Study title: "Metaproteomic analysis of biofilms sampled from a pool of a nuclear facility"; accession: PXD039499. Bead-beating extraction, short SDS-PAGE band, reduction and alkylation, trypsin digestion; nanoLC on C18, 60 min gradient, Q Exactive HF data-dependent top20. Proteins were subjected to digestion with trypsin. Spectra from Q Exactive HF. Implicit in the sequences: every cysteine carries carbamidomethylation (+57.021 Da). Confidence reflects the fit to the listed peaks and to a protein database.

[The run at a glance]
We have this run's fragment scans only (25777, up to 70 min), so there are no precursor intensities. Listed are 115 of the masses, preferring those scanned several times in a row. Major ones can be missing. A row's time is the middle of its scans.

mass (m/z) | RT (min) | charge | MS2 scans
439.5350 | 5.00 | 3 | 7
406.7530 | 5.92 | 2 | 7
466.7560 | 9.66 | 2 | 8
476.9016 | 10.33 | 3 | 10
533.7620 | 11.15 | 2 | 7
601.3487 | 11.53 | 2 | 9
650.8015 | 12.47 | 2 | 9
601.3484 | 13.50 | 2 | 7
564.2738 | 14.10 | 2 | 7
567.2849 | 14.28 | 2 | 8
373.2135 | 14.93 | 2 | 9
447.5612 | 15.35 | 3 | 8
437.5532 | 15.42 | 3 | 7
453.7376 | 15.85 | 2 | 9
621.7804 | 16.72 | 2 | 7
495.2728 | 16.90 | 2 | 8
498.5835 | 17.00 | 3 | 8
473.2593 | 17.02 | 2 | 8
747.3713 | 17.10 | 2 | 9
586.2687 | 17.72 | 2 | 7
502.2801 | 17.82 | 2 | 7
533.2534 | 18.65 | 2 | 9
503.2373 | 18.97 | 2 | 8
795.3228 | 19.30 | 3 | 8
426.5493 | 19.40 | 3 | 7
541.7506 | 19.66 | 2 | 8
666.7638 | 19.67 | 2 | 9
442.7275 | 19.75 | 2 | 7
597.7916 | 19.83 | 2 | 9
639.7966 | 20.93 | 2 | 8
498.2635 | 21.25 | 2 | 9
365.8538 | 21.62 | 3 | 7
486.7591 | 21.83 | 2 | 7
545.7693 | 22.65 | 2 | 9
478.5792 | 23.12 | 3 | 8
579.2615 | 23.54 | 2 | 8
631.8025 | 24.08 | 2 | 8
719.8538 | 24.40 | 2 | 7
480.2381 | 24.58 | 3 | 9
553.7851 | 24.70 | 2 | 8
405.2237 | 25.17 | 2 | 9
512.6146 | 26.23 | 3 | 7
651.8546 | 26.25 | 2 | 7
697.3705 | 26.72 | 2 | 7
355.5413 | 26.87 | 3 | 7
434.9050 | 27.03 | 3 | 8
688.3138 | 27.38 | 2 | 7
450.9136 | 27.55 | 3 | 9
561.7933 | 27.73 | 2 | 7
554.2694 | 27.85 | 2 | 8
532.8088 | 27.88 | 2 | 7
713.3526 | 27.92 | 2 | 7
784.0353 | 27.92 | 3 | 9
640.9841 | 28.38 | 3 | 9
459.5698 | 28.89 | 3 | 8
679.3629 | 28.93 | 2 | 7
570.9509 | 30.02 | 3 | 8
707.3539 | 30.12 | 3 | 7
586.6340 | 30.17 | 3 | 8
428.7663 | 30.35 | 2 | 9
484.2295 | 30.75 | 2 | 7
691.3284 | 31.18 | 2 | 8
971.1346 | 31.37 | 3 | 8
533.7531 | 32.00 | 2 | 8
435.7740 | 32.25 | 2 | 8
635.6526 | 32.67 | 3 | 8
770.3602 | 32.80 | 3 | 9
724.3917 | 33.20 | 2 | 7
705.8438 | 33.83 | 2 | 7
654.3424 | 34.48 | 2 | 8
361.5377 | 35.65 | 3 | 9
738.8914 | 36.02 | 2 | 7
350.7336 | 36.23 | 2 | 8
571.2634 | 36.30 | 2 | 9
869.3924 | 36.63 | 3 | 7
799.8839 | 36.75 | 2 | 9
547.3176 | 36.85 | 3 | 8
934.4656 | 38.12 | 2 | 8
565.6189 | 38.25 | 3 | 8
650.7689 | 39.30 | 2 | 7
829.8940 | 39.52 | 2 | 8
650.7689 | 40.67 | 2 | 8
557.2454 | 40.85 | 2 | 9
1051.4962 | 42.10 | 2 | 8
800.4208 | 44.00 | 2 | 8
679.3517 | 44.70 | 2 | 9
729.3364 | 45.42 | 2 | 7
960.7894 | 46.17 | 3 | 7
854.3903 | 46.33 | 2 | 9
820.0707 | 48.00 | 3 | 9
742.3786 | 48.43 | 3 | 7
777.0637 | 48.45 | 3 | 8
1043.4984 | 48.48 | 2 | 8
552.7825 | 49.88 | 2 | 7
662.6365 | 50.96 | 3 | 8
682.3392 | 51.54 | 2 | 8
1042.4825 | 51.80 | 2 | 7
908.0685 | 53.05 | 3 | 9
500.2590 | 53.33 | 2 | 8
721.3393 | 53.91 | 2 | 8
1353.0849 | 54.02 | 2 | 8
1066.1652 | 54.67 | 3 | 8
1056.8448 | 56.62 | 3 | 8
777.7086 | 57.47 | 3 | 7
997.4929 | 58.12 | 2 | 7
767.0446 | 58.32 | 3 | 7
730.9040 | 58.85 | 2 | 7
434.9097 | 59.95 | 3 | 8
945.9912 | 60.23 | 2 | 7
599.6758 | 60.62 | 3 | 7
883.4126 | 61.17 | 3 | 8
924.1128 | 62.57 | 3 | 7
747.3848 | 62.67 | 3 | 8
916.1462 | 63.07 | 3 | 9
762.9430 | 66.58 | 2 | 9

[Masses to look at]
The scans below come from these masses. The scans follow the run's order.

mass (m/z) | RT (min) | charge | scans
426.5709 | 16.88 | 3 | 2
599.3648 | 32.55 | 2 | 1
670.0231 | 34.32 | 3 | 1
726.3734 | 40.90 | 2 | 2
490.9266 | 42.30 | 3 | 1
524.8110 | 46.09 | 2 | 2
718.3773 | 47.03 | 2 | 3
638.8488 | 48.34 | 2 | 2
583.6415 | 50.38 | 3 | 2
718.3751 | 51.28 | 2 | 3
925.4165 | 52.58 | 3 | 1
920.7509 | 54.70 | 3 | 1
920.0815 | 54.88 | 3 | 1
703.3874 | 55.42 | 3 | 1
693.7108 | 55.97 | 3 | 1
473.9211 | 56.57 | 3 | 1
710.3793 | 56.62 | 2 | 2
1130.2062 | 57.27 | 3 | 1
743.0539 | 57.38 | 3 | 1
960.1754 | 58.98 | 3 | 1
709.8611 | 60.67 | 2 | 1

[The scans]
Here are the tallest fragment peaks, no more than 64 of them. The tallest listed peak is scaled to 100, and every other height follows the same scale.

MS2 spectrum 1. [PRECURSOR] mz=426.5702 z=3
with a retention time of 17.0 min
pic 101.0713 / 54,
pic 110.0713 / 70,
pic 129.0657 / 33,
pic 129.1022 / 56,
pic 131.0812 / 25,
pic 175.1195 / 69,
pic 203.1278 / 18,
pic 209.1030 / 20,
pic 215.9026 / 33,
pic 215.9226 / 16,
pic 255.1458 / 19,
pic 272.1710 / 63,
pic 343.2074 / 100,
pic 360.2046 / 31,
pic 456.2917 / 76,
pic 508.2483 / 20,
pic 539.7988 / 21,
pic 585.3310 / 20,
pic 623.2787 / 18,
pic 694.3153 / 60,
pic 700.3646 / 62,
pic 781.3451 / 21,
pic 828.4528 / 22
Interpretation: GAAHLKDELAPR (prob. 0.99)
Ion assignments: 101.0713 -> a2, 110.0713 -> immonium H, 129.0657 -> b2, 175.1195 -> y1, 209.1030 -> internal AH, 255.1458 -> y2-NH3, 272.1710 -> y2, 343.2074 -> y3, 360.2046 -> y9^3+, 456.2917 -> y4, 539.7988 -> y9^2+, 585.3310 -> y5, 700.3646 -> y6, 828.4528 -> y7
Likely also present: ASADAFDR/2 at m/z 426.70, with 508.2483 -> y4, 623.2787 -> y5, 694.3153 -> y6, 781.3451 -> y7

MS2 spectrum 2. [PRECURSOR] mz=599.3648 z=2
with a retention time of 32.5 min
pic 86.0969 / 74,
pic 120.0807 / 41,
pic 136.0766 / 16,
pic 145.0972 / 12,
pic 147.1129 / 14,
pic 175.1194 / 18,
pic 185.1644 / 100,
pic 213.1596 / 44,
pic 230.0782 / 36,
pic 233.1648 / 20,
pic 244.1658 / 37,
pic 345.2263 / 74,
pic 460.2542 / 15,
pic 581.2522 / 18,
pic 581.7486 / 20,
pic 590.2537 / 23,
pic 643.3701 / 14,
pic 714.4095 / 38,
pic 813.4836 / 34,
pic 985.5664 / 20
Interpretation: LVTAVATAQVPK (prob. 0.99)
Ion assignments: 86.0969 -> immonium L/I, 147.1129 -> y1, 185.1644 -> a2, 213.1596 -> b2, 244.1658 -> y2, 643.3701 -> y6, 714.4095 -> y7, 813.4836 -> y8, 985.5664 -> y10

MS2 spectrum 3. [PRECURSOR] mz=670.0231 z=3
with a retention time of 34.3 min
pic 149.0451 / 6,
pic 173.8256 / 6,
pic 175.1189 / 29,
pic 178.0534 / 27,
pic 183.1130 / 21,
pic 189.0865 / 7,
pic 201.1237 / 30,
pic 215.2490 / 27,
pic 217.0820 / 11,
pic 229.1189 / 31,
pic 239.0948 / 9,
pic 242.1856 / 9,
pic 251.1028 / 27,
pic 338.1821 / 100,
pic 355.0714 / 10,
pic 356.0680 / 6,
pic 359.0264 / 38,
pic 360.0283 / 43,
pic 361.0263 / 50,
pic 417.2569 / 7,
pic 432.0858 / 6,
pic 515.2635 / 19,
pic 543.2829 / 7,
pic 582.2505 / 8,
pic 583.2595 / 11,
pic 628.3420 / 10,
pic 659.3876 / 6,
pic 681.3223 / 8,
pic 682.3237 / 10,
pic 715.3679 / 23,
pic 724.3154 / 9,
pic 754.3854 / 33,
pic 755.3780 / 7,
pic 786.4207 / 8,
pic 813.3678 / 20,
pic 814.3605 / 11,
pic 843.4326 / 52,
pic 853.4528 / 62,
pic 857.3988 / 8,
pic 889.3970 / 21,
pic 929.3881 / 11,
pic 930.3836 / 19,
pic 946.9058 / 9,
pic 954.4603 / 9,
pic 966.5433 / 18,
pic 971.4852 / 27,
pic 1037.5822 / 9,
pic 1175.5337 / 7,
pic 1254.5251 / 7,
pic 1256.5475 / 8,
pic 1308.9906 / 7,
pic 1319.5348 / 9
Interpretation: RPQADSVVLAQGASLENPR (prob. 0.99)
Ion assignments: 175.1189 -> y1, 515.2635 -> y4, 628.3420 -> y5, 715.3679 -> y6, 754.3854 -> b7, 786.4207 -> y7, 843.4326 -> y8, 853.4528 -> b8, 954.4603 -> y9-NH3, 966.5433 -> b9, 971.4852 -> y9, 1037.5822 -> b10

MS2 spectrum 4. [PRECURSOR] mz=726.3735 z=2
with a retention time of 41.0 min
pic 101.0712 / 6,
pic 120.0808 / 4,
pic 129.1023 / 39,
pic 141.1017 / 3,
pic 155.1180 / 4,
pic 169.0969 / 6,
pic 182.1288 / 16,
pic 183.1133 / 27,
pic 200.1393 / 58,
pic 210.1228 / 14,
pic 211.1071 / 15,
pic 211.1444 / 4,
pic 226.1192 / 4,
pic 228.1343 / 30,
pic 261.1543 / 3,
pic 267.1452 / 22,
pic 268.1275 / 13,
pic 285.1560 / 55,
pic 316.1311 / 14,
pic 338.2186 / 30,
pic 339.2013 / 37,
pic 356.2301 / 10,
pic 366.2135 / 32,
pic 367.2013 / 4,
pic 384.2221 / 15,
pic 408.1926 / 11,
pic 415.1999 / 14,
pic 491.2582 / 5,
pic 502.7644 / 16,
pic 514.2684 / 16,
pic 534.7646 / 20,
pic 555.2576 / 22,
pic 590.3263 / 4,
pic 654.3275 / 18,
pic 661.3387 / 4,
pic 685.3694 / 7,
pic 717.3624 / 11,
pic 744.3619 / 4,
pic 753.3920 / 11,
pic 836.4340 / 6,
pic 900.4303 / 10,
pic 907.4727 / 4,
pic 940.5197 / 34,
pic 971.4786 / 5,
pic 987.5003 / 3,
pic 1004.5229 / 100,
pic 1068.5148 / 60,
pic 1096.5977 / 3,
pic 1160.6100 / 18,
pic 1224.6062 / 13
Interpretation: QVGVPAM[Oxidation]VVFM[Oxidation]NK (prob. 0.99)
Ion assignments: 101.0712 -> a1, 120.0808 -> immonium F, 129.1023 -> y1-H2O, 141.1017 -> internal PA-CO, 169.0969 -> internal PA, 200.1393 -> a2, 210.1228 -> b2-H2O, 211.1071 -> b2-NH3, 228.1343 -> b2, 261.1543 -> y2, 267.1452 -> b3-H2O, 268.1275 -> b3-NH3, 285.1560 -> b3, 316.1311 -> internal PAM[Oxidation], 356.2301 -> a4, 366.2135 -> b4-H2O, 367.2013 -> b4-NH3, 384.2221 -> b4, 408.1926 -> y3, 415.1999 -> internal VPAM[Oxidation], 491.2582 -> y4-CH4SO, 502.7644 -> y9-CH4SO^2+, 514.2684 -> internal PAM[Oxidation]VV, 534.7646 -> y9^2+, 555.2576 -> y4, 590.3263 -> y5-CH4SO, 654.3275 -> y5, 661.3387 -> internal PAM[Oxidation]VVF, 717.3624 -> parent-H2O^2+, 753.3920 -> y6, 836.4340 -> y7-CH4SO, 900.4303 -> y7, 907.4727 -> y8-CH4SO, 971.4786 -> y8, 1004.5229 -> y9-CH4SO, 1068.5148 -> y9, 1160.6100 -> y11-CH4SO, 1224.6062 -> y11

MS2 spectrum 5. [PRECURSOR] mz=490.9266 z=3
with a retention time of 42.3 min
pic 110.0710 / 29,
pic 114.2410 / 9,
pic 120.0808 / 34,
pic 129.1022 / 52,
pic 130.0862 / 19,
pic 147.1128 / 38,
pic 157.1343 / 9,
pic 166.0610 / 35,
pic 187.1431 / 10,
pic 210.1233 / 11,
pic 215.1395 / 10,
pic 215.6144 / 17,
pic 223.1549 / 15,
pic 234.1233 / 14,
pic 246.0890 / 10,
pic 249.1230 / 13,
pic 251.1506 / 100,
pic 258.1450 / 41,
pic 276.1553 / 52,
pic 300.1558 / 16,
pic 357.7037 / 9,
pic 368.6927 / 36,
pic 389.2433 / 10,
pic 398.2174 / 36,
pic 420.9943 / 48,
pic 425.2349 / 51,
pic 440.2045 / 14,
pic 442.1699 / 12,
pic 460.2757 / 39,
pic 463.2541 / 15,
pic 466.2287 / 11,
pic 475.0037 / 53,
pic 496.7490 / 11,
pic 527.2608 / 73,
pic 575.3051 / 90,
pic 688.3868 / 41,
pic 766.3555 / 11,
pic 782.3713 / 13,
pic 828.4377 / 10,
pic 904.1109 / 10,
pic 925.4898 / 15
Interpretation: LHFEPGTLDAIEK with an M+1 precursor (prob. 0.99)
Ion assignments: 110.0710 -> immonium H, 120.0808 -> immonium F, 129.1022 -> y1-H2O, 130.0862 -> y1-NH3, 147.1128 -> y1, 187.1431 -> internal TL-CO, 215.1395 -> internal TL, 223.1549 -> a2, 251.1506 -> b2, 258.1450 -> y2-H2O, 276.1553 -> y2, 300.1558 -> internal LDA, 389.2433 -> y3, 398.2174 -> b3, 460.2757 -> y4, 463.2541 -> y9-H2O^2+, 496.7490 -> b9-H2O^2+, 527.2608 -> b4, 575.3051 -> y5, 688.3868 -> y6, 828.4377 -> y8-H2O, 925.4898 -> y9-H2O

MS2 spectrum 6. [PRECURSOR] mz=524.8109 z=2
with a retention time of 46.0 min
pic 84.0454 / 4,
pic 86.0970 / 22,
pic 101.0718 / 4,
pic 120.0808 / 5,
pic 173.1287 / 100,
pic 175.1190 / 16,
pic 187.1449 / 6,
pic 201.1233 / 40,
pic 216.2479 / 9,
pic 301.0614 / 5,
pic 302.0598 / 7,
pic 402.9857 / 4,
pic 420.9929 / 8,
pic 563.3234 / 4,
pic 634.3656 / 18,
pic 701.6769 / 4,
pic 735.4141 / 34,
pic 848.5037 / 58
Interpretation: TVLTAQFLR (prob. 0.99)
Ion assignments: 84.0454 -> immonium Q-NH3, 86.0970 -> immonium L/I, 101.0718 -> immonium Q, 120.0808 -> immonium F, 173.1287 -> a2, 175.1190 -> y1, 201.1233 -> b2, 634.3656 -> y5, 735.4141 -> y6, 848.5037 -> y7

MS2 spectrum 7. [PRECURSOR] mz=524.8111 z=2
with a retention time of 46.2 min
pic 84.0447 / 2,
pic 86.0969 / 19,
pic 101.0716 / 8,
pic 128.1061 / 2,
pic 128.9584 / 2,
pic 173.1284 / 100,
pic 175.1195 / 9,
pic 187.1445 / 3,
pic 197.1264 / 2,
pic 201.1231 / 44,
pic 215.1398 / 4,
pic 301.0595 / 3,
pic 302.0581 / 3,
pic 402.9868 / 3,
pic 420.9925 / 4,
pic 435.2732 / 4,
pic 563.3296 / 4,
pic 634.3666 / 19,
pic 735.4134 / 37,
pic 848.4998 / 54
Same precursor as scan 6 and at about the same time. The peaks in common include that scan's b2, y1, y5, y6 and y7.
Interpretation: TVLTAQFLR (prob. 0.99)
Ion assignments: 84.0447 -> immonium Q-NH3, 86.0969 -> immonium L/I, 101.0716 -> immonium Q, 173.1284 -> a2, 175.1195 -> y1, 187.1445 -> internal LT-CO, 197.1264 -> internal LT-H2O, 201.1231 -> b2, 215.1398 -> internal LT, 435.2732 -> y3, 563.3296 -> y4, 634.3666 -> y5, 735.4134 -> y6, 848.4998 -> y7

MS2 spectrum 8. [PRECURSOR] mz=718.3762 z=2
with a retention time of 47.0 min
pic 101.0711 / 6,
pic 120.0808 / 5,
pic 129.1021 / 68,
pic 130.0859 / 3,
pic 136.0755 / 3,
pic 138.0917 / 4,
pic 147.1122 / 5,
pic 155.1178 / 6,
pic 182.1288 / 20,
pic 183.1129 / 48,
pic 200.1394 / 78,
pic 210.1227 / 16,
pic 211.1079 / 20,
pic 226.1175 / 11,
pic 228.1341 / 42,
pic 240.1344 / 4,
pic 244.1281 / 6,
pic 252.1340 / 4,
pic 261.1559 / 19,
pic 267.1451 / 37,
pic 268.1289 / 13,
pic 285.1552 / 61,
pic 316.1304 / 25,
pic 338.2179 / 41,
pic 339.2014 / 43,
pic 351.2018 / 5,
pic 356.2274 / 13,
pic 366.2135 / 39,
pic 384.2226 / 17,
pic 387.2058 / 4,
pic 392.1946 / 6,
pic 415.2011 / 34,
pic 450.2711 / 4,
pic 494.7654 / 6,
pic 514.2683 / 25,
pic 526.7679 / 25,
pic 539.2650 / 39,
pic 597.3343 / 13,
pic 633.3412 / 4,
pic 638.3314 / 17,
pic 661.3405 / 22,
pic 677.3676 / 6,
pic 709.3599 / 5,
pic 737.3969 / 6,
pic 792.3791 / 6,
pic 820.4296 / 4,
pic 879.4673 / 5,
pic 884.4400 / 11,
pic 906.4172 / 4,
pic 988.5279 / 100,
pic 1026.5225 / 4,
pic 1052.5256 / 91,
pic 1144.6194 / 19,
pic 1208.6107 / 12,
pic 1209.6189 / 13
Against scan 4, this peptide measures about 15.99 Da lighter. The peaks in common include that scan's b2, b3, b4 and y2. Moved by the same mass: scan 4's y3 to 392.1946, y4 to 539.2650, y5 to 638.3314, y6 to 737.3969, y7 to 884.4400.
Interpretation: QVGVPAM[Oxidation]VVFMNK (prob. 0.99)
Ion assignments: 101.0711 -> a1, 120.0808 -> immonium F, 129.1021 -> y1-H2O, 130.0859 -> y1-NH3, 147.1122 -> y1, 200.1394 -> a2, 210.1227 -> b2-H2O, 211.1079 -> b2-NH3, 228.1341 -> b2, 244.1281 -> y2-NH3, 261.1559 -> y2, 267.1451 -> b3-H2O, 268.1289 -> b3-NH3, 285.1552 -> b3, 316.1304 -> internal PAM[Oxidation], 356.2274 -> a4, 366.2135 -> b4-H2O, 384.2226 -> b4, 392.1946 -> y3, 415.2011 -> internal VPAM[Oxidation], 494.7654 -> y9-CH4SO^2+, 514.2683 -> internal PAM[Oxidation]VV, 526.7679 -> y9^2+, 539.2650 -> y4, 638.3314 -> y5, 661.3405 -> internal PAM[Oxidation]VVF, 709.3599 -> parent-H2O^2+, 737.3969 -> y6, 879.4673 -> b9-H2O, 884.4400 -> y7, 988.5279 -> y9-CH4SO, 1052.5256 -> y9, 1144.6194 -> y11-CH4SO, 1208.6107 -> y11, 1209.6189 -> y11 isotope

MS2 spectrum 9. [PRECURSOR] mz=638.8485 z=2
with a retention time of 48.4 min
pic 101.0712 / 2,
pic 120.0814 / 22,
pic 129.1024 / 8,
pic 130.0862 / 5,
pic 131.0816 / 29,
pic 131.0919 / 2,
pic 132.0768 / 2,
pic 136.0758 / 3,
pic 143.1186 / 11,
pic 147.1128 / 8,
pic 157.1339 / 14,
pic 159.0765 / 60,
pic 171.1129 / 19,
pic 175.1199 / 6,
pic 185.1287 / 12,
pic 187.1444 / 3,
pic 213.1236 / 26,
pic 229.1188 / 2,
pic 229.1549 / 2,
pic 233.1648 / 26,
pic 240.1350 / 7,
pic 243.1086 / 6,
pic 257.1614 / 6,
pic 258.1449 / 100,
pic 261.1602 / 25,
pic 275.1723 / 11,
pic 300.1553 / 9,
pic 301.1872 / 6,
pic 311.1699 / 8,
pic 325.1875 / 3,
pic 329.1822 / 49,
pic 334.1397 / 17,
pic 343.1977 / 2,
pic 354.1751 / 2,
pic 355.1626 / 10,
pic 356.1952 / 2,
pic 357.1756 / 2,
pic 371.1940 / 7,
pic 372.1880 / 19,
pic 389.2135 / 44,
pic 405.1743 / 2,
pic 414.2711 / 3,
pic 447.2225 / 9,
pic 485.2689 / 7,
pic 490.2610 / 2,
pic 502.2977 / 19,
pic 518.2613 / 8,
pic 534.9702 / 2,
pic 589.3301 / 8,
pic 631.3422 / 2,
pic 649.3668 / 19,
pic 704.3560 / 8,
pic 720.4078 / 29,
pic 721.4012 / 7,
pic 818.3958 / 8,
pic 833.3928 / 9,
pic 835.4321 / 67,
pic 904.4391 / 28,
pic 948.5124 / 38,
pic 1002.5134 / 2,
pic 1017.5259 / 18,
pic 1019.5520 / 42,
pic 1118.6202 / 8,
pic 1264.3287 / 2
Interpretation: SAVAIDAFINQK (prob. 0.99)
Ion assignments: 101.0712 -> immonium Q, 120.0814 -> immonium F, 129.1024 -> y1-H2O, 130.0862 -> y1-NH3, 131.0816 -> a2, 143.1186 -> internal AV-CO, 147.1128 -> y1, 157.1339 -> internal AI-CO, 159.0765 -> b2, 171.1129 -> internal AV, 185.1287 -> internal AI, 229.1188 -> internal ID, 233.1648 -> internal FI-CO, 240.1350 -> b3-H2O, 243.1086 -> internal NQ, 257.1614 -> y2-H2O, 258.1449 -> b3, 261.1602 -> internal FI, 275.1723 -> y2, 300.1553 -> internal AID, 301.1872 -> a4, 311.1699 -> b4-H2O, 329.1822 -> b4, 334.1397 -> internal DAF, 356.1952 -> internal INQ, 371.1940 -> internal AIDA, 372.1880 -> y3-NH3, 389.2135 -> y3, 447.2225 -> internal IDAF, 485.2689 -> y4-NH3, 502.2977 -> y4, 649.3668 -> y5, 720.4078 -> y6, 835.4321 -> y7, 948.5124 -> y8, 1019.5520 -> y9, 1118.6202 -> y10

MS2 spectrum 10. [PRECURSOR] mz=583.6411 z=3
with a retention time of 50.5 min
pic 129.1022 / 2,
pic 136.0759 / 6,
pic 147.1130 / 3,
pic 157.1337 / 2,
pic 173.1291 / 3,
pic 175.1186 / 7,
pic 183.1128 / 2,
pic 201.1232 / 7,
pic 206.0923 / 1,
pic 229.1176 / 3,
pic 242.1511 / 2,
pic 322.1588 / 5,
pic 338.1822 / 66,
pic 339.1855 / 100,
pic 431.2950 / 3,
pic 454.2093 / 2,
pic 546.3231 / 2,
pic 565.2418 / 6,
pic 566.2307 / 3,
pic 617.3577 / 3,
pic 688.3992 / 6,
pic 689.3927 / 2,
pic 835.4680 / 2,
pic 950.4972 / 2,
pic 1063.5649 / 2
Interpretation: LDLQESLDFAADGKVK (prob. 0.90)
Ion assignments: 129.1022 -> y1-H2O, 147.1130 -> y1, 201.1232 -> a2, 229.1176 -> b2, 431.2950 -> y4, 546.3231 -> y5, 617.3577 -> y6, 688.3992 -> y7, 835.4680 -> y8, 950.4972 -> y9, 1063.5649 -> y10

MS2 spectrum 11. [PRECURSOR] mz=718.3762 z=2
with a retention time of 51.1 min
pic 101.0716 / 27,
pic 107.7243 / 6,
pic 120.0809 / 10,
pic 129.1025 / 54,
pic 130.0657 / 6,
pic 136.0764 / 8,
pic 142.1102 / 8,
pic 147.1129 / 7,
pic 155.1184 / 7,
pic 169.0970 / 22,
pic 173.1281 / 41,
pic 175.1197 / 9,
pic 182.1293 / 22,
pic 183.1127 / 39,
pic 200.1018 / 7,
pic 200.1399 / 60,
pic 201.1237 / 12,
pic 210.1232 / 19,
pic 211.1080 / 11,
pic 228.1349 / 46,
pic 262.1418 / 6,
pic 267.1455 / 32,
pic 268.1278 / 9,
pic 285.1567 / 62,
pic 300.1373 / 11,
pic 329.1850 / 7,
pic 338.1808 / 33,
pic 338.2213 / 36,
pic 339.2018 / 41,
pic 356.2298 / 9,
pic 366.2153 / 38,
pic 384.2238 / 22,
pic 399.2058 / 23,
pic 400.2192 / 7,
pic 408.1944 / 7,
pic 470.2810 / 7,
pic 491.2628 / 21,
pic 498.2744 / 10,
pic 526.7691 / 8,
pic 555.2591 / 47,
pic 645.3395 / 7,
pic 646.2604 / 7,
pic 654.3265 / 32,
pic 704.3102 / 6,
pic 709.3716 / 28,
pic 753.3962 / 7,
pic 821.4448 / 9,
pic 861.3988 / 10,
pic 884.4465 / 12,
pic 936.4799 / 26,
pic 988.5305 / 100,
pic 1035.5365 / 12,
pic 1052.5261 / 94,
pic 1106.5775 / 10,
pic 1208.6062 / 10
Same precursor as scan 8, but 4 min later. A modification may sit on another residue here, which would move the fragments between the two sites. Shared peaks include that scan's b2, b3, b4, y1, y7, y9, y9^2+ and y11.
Interpretation: QVGVPAMVVFM[Oxidation]NK (prob. 0.99)
Ion assignments: 101.0716 -> a1, 120.0809 -> immonium F, 129.1025 -> y1-H2O, 147.1129 -> y1, 169.0970 -> internal PA, 200.1399 -> a2, 210.1232 -> b2-H2O, 211.1080 -> b2-NH3, 228.1349 -> b2, 267.1455 -> b3-H2O, 268.1278 -> b3-NH3, 285.1567 -> b3, 300.1373 -> internal PAM, 356.2298 -> a4, 366.2153 -> b4-H2O, 384.2238 -> b4, 399.2058 -> internal VPAM, 408.1944 -> y3, 491.2628 -> y4-CH4SO, 498.2744 -> internal PAMVV, 526.7691 -> y9^2+, 555.2591 -> y4, 645.3395 -> internal PAMVVF, 654.3265 -> y5, 709.3716 -> parent-H2O^2+, 753.3962 -> y6, 884.4465 -> y7, 988.5305 -> y9-CH4SO, 1052.5261 -> y9, 1208.6062 -> y11

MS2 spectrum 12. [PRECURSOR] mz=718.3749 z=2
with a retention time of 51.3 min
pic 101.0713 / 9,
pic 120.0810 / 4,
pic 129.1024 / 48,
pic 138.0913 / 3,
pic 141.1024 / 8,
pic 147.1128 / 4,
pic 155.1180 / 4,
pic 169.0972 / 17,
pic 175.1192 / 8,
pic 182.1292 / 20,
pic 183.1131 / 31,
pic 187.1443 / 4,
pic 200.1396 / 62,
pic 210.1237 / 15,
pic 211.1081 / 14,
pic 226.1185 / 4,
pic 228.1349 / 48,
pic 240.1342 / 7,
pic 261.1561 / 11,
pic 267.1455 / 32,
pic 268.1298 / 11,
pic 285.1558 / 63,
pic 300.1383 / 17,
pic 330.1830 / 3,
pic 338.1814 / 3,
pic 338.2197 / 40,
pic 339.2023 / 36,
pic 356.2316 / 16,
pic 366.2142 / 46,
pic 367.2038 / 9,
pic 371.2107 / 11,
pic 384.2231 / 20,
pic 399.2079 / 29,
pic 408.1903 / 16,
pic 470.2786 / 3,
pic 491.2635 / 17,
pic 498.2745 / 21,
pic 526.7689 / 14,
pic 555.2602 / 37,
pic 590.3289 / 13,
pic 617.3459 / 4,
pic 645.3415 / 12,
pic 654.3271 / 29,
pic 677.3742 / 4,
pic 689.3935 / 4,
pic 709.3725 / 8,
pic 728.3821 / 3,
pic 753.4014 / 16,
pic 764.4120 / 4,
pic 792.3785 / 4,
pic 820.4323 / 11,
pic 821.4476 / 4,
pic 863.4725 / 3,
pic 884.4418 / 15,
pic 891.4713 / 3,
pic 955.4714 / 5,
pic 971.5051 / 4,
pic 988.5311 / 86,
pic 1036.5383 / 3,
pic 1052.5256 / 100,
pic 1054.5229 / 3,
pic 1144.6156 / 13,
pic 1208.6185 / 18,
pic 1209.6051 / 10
The same precursor as scan 8, but 4 min later. A modification may sit on another residue here, which would move the fragments between the two sites. Recurring here: that scan's b3, b4, y1, y2, y7, y9, y9^2+ and y11.
Interpretation: QVGVPAMVVFM[Oxidation]NK (prob. 0.99)
Ion assignments: 101.0713 -> a1, 120.0810 -> immonium F, 129.1024 -> y1-H2O, 141.1024 -> internal PA-CO, 147.1128 -> y1, 169.0972 -> internal PA, 200.1396 -> a2, 210.1237 -> b2-H2O, 211.1081 -> b2-NH3, 228.1349 -> b2, 261.1561 -> y2, 267.1455 -> b3-H2O, 268.1298 -> b3-NH3, 285.1558 -> b3, 300.1383 -> internal PAM, 330.1830 -> internal MVV, 356.2316 -> a4, 366.2142 -> b4-H2O, 367.2038 -> b4-NH3, 384.2231 -> b4, 399.2079 -> internal VPAM, 408.1903 -> y3, 491.2635 -> y4-CH4SO, 498.2745 -> internal PAMVV, 526.7689 -> y9^2+, 555.2602 -> y4, 590.3289 -> y5-CH4SO, 645.3415 -> internal PAMVVF, 654.3271 -> y5, 689.3935 -> y6-CH4SO, 709.3725 -> parent-H2O^2+, 753.4014 -> y6, 764.4120 -> b8-H2O, 863.4725 -> b9-H2O, 884.4418 -> y7, 891.4713 -> y8-CH4SO, 955.4714 -> y8, 988.5311 -> y9-CH4SO, 1052.5256 -> y9, 1144.6156 -> y11-CH4SO, 1208.6185 -> y11

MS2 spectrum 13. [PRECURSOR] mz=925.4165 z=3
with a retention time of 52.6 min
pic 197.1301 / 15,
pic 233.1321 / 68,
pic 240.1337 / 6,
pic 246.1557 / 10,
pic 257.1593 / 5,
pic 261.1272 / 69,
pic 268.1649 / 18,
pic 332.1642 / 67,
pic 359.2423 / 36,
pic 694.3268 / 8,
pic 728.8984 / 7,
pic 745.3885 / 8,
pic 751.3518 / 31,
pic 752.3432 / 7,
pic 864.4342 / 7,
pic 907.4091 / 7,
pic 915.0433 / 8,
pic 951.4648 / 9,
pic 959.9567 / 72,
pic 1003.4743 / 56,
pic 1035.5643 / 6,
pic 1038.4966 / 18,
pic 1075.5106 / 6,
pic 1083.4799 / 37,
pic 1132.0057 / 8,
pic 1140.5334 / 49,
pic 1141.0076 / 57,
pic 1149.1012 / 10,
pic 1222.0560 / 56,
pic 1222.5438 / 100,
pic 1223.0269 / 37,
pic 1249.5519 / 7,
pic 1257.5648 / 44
Interpretation: M[Oxidation]LAYNCSPSFNWEANLDRDDIAR (prob. 0.90)
Ion assignments: 197.1301 -> b2-CH4SO, 233.1321 -> a2, 246.1557 -> y2, 261.1272 -> b2, 268.1649 -> b3-CH4SO, 332.1642 -> b3, 359.2423 -> y3, 745.3885 -> y6, 959.9567 -> y16^2+, 1003.4743 -> y17^2+, 1083.4799 -> y18^2+, 1132.0057 -> y19-NH3^2+, 1222.0560 -> y20^2+, 1257.5648 -> y21^2+

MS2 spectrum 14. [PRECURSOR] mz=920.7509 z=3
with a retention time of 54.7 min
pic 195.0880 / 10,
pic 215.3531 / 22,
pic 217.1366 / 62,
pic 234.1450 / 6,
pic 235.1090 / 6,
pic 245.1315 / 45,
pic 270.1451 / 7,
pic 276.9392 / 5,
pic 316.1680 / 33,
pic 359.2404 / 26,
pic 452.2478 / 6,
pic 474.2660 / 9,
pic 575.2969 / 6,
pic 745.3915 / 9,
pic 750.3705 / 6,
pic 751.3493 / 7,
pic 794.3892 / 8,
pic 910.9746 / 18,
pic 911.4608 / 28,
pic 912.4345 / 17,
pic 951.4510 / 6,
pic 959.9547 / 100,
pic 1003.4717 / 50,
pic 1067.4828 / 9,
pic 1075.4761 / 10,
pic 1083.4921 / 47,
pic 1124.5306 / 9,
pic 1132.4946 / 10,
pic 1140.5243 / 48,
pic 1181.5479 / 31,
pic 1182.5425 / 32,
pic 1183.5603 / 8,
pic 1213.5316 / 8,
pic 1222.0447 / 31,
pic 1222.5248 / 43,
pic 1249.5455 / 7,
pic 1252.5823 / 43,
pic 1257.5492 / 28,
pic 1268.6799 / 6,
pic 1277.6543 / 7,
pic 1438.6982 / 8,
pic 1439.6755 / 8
Interpretation: MLAYNCSPSFNWEANLDRDDIAR with an M+2 precursor (prob. 0.90)
Ion assignments: 217.1366 -> a2, 235.1090 -> internal AY, 245.1315 -> b2, 316.1680 -> b3, 359.2404 -> y3, 474.2660 -> y4, 745.3915 -> y6, 794.3892 -> y13^2+, 951.4510 -> y16-NH3^2+, 959.9547 -> y16^2+, 1003.4717 -> y17^2+, 1083.4921 -> y18^2+, 1140.5243 -> y19^2+, 1213.5316 -> y20-NH3^2+, 1222.0447 -> y20^2+, 1257.5492 -> y21^2+

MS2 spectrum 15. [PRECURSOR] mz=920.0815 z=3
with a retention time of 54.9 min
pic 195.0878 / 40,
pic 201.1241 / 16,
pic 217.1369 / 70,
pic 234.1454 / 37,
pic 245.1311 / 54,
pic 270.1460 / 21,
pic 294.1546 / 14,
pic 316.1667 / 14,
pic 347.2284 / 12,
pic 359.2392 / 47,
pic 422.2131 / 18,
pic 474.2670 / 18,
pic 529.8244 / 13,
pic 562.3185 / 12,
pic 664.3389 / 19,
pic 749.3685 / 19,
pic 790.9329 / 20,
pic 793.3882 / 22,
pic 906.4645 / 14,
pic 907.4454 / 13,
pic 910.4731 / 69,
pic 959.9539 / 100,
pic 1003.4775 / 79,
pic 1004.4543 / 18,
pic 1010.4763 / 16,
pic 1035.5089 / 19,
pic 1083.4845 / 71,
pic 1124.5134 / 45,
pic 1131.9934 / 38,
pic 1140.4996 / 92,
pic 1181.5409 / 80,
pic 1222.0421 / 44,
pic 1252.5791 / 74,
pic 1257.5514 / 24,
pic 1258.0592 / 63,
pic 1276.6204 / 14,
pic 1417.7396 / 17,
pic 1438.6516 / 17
Compared with scan 13, the neutral mass is about 16.01 Da lighter. Shared peaks include scan 13's y3, y16^2+, y17^2+, y18^2+, y20^2+ and y21^2+. Moved by the same mass: that scan's b3 to 316.1667.
Interpretation: MLAYNCSPSFNWEANLDRDDIAR (prob. 0.90)
Ion assignments: 217.1369 -> a2, 245.1311 -> b2, 316.1667 -> b3, 359.2392 -> y3, 474.2670 -> y4, 959.9539 -> y16^2+, 1003.4775 -> y17^2+, 1083.4845 -> y18^2+, 1131.9934 -> y19-NH3^2+, 1140.4996 -> y19^2+, 1222.0421 -> y20^2+, 1257.5514 -> y21^2+, 1258.0592 -> y21^2+ isotope

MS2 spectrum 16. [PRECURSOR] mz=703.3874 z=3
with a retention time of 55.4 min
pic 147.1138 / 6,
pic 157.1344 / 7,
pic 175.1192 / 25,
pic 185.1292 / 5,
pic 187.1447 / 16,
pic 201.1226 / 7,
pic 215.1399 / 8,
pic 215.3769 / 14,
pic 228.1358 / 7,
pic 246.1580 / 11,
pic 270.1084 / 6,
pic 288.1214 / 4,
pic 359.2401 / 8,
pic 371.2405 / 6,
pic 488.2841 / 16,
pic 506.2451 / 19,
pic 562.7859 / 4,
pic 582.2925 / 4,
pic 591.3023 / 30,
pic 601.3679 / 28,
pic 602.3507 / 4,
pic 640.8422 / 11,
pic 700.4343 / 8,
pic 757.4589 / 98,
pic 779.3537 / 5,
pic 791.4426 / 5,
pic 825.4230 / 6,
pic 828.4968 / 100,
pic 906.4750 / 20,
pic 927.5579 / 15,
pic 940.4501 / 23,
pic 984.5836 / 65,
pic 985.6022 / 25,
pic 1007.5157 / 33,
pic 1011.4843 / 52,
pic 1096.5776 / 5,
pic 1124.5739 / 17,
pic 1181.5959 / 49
Interpretation: TIRPGANDDALGVAGVLELAR (prob. 0.99)
Ion assignments: 157.1344 -> internal AL-CO, 175.1192 -> y1, 185.1292 -> internal AL, 187.1447 -> a2, 215.1399 -> b2, 228.1358 -> internal GVA, 246.1580 -> y2, 359.2401 -> y3, 371.2405 -> b3, 488.2841 -> y4, 506.2451 -> b10^2+, 562.7859 -> b11^2+, 582.2925 -> b12-H2O^2+, 591.3023 -> b12^2+, 601.3679 -> y5, 640.8422 -> b13^2+, 700.4343 -> y6, 757.4589 -> y7, 825.4230 -> b8, 828.4968 -> y8, 927.5579 -> y9, 940.4501 -> b9, 984.5836 -> y10, 1011.4843 -> b10, 1096.5776 -> a11, 1124.5739 -> b11, 1181.5959 -> b12

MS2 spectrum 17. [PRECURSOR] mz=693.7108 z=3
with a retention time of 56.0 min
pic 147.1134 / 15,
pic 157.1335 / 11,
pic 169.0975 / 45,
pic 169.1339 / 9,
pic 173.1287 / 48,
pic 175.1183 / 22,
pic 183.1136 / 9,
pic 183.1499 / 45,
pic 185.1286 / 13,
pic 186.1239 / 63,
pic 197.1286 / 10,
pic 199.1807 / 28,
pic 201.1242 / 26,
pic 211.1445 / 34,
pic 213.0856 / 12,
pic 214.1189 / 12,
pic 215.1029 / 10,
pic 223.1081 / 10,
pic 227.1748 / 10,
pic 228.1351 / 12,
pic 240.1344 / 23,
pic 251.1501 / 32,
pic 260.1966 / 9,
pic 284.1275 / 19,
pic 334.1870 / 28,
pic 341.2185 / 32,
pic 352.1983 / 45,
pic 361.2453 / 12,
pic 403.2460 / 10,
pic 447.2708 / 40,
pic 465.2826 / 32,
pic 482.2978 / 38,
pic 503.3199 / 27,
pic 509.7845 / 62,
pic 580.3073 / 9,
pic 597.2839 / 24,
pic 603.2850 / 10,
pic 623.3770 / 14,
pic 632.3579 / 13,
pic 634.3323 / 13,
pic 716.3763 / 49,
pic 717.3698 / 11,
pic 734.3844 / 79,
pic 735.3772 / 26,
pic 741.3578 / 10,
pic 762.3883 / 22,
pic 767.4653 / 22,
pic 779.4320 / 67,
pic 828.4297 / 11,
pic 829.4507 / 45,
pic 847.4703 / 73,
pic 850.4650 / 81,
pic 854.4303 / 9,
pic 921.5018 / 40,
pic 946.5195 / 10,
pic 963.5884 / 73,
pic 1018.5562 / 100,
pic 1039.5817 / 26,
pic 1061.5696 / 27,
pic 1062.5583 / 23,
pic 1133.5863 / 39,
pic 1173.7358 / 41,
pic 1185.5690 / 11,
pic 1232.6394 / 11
Interpretation: LHTIPDGIVDPAAFEAATLK (prob. 0.99)
Ion assignments: 147.1134 -> y1, 169.0975 -> internal PA, 183.1499 -> internal IP-CO, 211.1445 -> internal IP, 213.0856 -> internal PD, 215.1029 -> internal VD, 240.1344 -> internal PAA, 251.1501 -> b2, 260.1966 -> y2, 334.1870 -> b3-H2O, 352.1983 -> b3, 361.2453 -> y3, 447.2708 -> b4-H2O, 465.2826 -> b4, 503.3199 -> y5, 509.7845 -> y10^2+, 632.3579 -> y6, 716.3763 -> b7-H2O, 734.3844 -> b7, 779.4320 -> y7, 829.4507 -> b8-H2O, 847.4703 -> b8, 850.4650 -> y8, 921.5018 -> y9, 1018.5562 -> y10, 1061.5696 -> b10, 1133.5863 -> y11, 1232.6394 -> y12

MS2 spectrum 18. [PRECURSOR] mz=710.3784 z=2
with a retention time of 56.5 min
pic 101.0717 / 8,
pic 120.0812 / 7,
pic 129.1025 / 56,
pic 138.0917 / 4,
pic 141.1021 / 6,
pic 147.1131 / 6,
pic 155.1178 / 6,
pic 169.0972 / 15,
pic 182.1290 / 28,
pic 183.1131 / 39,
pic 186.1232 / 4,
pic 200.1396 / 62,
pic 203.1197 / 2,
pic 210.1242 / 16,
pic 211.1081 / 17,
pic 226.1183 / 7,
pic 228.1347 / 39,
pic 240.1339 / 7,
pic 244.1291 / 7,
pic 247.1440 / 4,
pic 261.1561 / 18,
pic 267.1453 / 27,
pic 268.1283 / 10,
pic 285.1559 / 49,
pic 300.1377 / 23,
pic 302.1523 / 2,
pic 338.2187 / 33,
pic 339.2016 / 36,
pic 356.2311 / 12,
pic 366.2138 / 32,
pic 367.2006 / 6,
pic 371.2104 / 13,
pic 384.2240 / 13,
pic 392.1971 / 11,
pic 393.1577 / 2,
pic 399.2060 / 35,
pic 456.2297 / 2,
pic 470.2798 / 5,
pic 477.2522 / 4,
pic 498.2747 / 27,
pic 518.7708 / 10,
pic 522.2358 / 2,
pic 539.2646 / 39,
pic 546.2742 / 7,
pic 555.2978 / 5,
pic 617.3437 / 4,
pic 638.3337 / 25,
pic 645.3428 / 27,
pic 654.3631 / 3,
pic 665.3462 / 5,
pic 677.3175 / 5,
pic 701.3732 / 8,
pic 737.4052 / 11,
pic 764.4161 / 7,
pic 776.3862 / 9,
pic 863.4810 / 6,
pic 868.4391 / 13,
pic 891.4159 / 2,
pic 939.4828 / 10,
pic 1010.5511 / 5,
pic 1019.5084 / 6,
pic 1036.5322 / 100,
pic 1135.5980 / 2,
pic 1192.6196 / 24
Against scan 12, the neutral mass is about 15.99 Da lighter. Recurring here: scan 12's b2, b3, b4, y1 and y2. Shifted by that mass: that scan's y3 to 392.1971, y4 to 539.2646, y5 to 638.3337, y6 to 737.4052, y7 to 868.4391.
Interpretation: QVGVPAMVVFMNK (prob. 0.99)
Ion assignments: 101.0717 -> a1, 120.0812 -> immonium F, 129.1025 -> y1-H2O, 141.1021 -> internal PA-CO, 147.1131 -> y1, 169.0972 -> internal PA, 200.1396 -> a2, 210.1242 -> b2-H2O, 211.1081 -> b2-NH3, 228.1347 -> b2, 244.1291 -> y2-NH3, 247.1440 -> internal VF, 261.1561 -> y2, 267.1453 -> b3-H2O, 268.1283 -> b3-NH3, 285.1559 -> b3, 300.1377 -> internal PAM, 302.1523 -> internal AMV, 356.2311 -> a4, 366.2138 -> b4-H2O, 367.2006 -> b4-NH3, 384.2240 -> b4, 392.1971 -> y3, 393.1577 -> internal FMN, 399.2060 -> internal VPAM, 477.2522 -> internal MVVF, 498.2747 -> internal PAMVV, 518.7708 -> y9^2+, 522.2358 -> y4-NH3, 539.2646 -> y4, 638.3337 -> y5, 645.3428 -> internal PAMVVF, 665.3462 -> b7-H2O, 701.3732 -> parent-H2O^2+, 737.4052 -> y6, 764.4161 -> b8-H2O, 863.4810 -> b9-H2O, 868.4391 -> y7, 939.4828 -> y8, 1010.5511 -> b10-H2O, 1019.5084 -> y9-NH3, 1036.5322 -> y9, 1135.5980 -> y10, 1192.6196 -> y11

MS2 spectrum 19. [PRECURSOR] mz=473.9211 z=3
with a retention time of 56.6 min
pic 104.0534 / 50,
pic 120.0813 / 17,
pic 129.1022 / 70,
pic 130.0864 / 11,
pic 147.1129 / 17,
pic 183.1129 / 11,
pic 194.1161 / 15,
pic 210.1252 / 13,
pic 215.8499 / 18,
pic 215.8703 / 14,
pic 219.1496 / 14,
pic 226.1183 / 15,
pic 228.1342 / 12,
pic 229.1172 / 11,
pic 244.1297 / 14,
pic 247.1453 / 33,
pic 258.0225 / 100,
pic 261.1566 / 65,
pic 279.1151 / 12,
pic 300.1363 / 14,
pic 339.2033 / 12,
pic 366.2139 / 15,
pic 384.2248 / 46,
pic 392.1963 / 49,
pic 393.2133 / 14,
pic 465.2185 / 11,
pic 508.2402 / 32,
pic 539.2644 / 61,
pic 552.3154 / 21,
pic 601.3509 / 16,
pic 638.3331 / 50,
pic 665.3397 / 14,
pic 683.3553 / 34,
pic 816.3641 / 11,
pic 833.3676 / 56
Same neutral mass as scan 18, in a different charge state and at about the same time. The peaks in common include scan 18's b2, b4, y1, y2, y3, y4 and y5.
Interpretation: QVGVPAMVVFMNK (prob. 0.99)
Ion assignments: 104.0534 -> immonium M, 120.0813 -> immonium F, 129.1022 -> y1-H2O, 130.0864 -> y1-NH3, 147.1129 -> y1, 210.1252 -> b2-H2O, 219.1496 -> internal VF-CO, 228.1342 -> b2, 244.1297 -> y2-NH3, 247.1453 -> internal VF, 261.1566 -> y2, 279.1151 -> internal FM, 300.1363 -> internal PAM, 366.2139 -> b4-H2O, 384.2248 -> b4, 392.1963 -> y3, 539.2644 -> y4, 552.3154 -> b6, 638.3331 -> y5, 665.3397 -> b7-H2O, 683.3553 -> b7

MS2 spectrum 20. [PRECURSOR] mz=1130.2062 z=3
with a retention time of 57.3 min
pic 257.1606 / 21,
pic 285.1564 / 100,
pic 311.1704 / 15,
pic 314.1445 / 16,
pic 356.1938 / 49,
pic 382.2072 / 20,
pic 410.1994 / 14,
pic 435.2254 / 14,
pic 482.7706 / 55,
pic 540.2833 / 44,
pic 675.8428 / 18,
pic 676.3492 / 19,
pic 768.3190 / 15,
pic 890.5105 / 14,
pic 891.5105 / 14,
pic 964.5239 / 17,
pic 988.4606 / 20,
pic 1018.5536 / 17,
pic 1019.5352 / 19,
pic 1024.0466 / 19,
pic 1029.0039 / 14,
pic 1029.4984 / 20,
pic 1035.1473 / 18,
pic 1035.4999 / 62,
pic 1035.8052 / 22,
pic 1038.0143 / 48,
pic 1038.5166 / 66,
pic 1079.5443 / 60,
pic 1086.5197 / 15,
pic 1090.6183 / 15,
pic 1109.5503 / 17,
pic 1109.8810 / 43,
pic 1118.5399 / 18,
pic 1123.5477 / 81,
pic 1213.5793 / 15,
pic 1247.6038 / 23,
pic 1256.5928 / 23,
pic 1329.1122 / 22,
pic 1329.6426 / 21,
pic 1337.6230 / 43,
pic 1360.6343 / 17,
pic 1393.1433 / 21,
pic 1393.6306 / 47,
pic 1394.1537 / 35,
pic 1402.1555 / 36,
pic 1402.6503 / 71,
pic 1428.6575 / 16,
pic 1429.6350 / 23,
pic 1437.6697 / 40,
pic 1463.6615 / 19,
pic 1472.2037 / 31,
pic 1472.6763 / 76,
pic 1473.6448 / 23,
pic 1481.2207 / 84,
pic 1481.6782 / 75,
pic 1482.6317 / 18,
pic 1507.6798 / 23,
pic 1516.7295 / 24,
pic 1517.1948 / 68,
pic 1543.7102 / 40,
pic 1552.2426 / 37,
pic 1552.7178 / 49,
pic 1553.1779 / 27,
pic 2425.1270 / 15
Interpretation: GNIAASAEYSFSDVVYFTDRDDITGAFSGRR with an M+1 precursor (prob. 0.90)
Ion assignments: 257.1606 -> a3, 285.1564 -> b3, 356.1938 -> b4, 410.1994 -> b5-NH3, 482.7706 -> y9^2+, 540.2833 -> y10^2+, 675.8428 -> y12^2+, 676.3492 -> y6-NH3, 964.5239 -> y9, 1029.0039 -> y18-H2O^2+, 1029.4984 -> y18-NH3^2+, 1035.1473 -> y28^3+, 1038.0143 -> y18^2+, 1038.5166 -> y18^2+ isotope, 1079.5443 -> y10, 1086.5197 -> y19-H2O^2+, 1247.6038 -> y22-NH3^2+, 1329.1122 -> y23-NH3^2+, 1337.6230 -> y23^2+, 1393.1433 -> y24-H2O^2+, 1393.6306 -> y24-NH3^2+, 1402.1555 -> y24^2+, 1402.6503 -> y24^2+ isotope, 1428.6575 -> y25-H2O^2+, 1437.6697 -> y25^2+, 1472.2037 -> y26-H2O^2+, 1472.6763 -> y26-NH3^2+, 1507.6798 -> y27-H2O^2+, 1516.7295 -> y27^2+, 1543.7102 -> y28-NH3^2+, 1552.2426 -> y28^2+

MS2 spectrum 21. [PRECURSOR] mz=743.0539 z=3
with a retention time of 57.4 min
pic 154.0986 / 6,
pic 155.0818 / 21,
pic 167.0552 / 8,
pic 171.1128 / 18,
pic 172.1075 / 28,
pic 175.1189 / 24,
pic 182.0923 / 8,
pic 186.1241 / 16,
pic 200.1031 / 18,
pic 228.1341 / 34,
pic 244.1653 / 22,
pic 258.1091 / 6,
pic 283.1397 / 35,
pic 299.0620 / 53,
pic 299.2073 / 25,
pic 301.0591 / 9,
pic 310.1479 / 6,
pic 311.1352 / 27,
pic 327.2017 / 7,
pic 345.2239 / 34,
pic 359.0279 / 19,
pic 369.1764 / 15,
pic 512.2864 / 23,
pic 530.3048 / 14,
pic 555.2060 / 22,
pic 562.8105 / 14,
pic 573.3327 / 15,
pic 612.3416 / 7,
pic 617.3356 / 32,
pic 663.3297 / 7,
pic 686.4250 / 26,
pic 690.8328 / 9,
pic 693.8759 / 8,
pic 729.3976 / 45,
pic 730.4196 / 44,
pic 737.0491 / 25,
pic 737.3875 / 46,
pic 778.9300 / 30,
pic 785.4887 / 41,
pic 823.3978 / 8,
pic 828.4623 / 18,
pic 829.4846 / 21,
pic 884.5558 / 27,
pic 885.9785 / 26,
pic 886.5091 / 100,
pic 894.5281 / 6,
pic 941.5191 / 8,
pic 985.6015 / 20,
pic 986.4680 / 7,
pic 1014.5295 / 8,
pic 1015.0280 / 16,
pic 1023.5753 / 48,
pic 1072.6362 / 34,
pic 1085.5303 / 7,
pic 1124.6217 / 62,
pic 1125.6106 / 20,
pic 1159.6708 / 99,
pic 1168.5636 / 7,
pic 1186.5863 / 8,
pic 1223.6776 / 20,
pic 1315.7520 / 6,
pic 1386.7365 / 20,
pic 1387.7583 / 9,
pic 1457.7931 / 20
Interpretation: QAGAEDVVAYVTHGVLSGGAVAR (prob. 0.99)
Ion assignments: 171.1128 -> internal VA, 172.1075 -> a2, 175.1189 -> y1, 182.0923 -> b2-H2O, 200.1031 -> b2, 228.1341 -> internal GAV, 258.1091 -> internal GAE, 310.1479 -> b4-H2O, 311.1352 -> b4-NH3, 345.2239 -> y3, 512.2864 -> y11^2+, 530.3048 -> y6, 555.2060 -> b6-NH3, 562.8105 -> y12^2+, 612.3416 -> y13^2+, 617.3356 -> y7, 690.8328 -> b14-H2O^2+, 693.8759 -> y14^2+, 729.3976 -> y15^2+, 730.4196 -> y8, 737.0491 -> parent-H2O^3+, 737.3875 -> parent-H2O^3+ isotope, 778.9300 -> y16^2+, 823.3978 -> b9-H2O, 828.4623 -> y17^2+, 829.4846 -> y9, 885.9785 -> y18^2+, 886.5091 -> y10, 986.4680 -> b10-H2O, 1014.5295 -> y21^2+, 1015.0280 -> y21^2+ isotope, 1023.5753 -> y11, 1085.5303 -> b11-H2O, 1124.6217 -> y12, 1186.5863 -> b12-H2O, 1223.6776 -> y13, 1386.7365 -> y14, 1457.7931 -> y15

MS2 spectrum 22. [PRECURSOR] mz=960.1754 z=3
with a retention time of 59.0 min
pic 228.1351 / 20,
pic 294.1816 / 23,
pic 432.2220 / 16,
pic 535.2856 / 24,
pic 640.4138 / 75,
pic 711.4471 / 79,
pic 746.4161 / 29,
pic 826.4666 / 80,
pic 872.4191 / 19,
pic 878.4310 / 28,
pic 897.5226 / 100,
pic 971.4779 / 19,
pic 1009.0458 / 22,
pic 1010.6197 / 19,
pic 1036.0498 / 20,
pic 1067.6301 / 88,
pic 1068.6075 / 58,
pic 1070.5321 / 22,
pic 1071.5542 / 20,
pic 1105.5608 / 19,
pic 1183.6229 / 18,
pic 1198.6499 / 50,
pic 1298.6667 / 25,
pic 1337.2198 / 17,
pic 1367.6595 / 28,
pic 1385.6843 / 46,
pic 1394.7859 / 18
Interpretation: LLETYDHVVIDSPPVMGLADAPLIAAR with an M+2 precursor (prob. 0.90)
Ion assignments: 294.1816 -> internal PPV, 640.4138 -> y6, 711.4471 -> y7, 746.4161 -> y15^2+, 826.4666 -> y8, 872.4191 -> b7, 897.5226 -> y9, 971.4779 -> b8, 1067.6301 -> y11, 1070.5321 -> b9, 1183.6229 -> b10, 1198.6499 -> y12, 1298.6667 -> b11, 1367.6595 -> b12-H2O, 1385.6843 -> b12, 1394.7859 -> y14

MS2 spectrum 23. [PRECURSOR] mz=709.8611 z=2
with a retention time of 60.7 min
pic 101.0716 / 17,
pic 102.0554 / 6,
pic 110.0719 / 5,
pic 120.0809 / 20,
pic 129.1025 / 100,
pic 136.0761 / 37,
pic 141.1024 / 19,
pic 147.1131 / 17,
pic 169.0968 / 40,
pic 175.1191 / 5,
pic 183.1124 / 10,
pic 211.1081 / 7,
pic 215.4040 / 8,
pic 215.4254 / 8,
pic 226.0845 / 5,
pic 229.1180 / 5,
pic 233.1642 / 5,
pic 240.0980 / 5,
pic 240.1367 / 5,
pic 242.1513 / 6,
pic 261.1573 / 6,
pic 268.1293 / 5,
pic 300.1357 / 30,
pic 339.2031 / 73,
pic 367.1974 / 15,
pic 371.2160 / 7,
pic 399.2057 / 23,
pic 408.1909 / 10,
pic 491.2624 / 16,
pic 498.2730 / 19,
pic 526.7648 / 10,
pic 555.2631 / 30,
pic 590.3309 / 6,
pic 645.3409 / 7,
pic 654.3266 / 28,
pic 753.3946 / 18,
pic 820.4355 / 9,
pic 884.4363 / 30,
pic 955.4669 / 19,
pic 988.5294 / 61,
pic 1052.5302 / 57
Relative to scan 12, this peptide measures about 17.03 Da lighter. The peaks in common include that scan's y3, y4, y5, y6, y7, y8, y9 and y9^2+. Shifted by that mass: scan 12's b2 to 211.1081, b3 to 268.1293, b4 to 367.1974.
Interpretation: [Gln->pyro-Glu]-QVGVPAMVVFM[Oxidation]NK (prob. 0.99)
Ion assignments: 101.0716 -> immonium Q, 120.0809 -> immonium F, 129.1025 -> y1-H2O, 147.1131 -> y1, 183.1124 -> a2, 211.1081 -> b2, 240.1367 -> a3, 261.1573 -> y2, 268.1293 -> b3, 300.1357 -> internal PAM, 339.2031 -> a4, 367.1974 -> b4, 399.2057 -> internal VPAM, 408.1909 -> y3, 491.2624 -> y4-CH4SO, 498.2730 -> internal PAMVV, 526.7648 -> y9^2+, 555.2631 -> y4, 590.3309 -> y5-CH4SO, 645.3409 -> internal PAMVVF, 654.3266 -> y5, 753.3946 -> y6, 820.4355 -> y7-CH4SO, 884.4363 -> y7, 955.4669 -> y8, 988.5294 -> y9-CH4SO, 1052.5302 -> y9

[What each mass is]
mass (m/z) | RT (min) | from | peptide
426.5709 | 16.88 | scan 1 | GAAHLKDELAPR
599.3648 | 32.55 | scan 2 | LVTAVATAQVPK
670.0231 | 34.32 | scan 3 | RPQADSVVLAQGASLENPR
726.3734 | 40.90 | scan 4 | QVGVPAM[Oxidation]VVFM[Oxidation]NK
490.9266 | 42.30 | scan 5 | LHFEPGTLDAIEK with an M+1 precursor
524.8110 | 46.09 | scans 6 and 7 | TVLTAQFLR
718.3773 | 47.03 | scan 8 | QVGVPAM[Oxidation]VVFMNK
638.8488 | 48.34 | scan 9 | SAVAIDAFINQK
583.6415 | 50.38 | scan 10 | LDLQESLDFAADGKVK
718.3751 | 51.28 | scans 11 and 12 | QVGVPAMVVFM[Oxidation]NK
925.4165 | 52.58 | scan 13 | M[Oxidation]LAYNCSPSFNWEANLDRDDIAR
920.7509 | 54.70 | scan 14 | MLAYNCSPSFNWEANLDRDDIAR with an M+2 precursor
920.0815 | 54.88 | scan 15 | MLAYNCSPSFNWEANLDRDDIAR
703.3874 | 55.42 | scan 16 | TIRPGANDDALGVAGVLELAR
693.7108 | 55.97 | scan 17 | LHTIPDGIVDPAAFEAATLK
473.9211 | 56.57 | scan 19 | QVGVPAMVVFMNK
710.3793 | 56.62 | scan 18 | QVGVPAMVVFMNK
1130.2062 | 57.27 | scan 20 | GNIAASAEYSFSDVVYFTDRDDITGAFSGRR with an M+1 precursor
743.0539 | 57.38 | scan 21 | QAGAEDVVAYVTHGVLSGGAVAR
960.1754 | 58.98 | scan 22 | LLETYDHVVIDSPPVMGLADAPLIAAR with an M+2 precursor
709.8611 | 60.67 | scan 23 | [Gln->pyro-Glu]-QVGVPAMVVFM[Oxidation]NK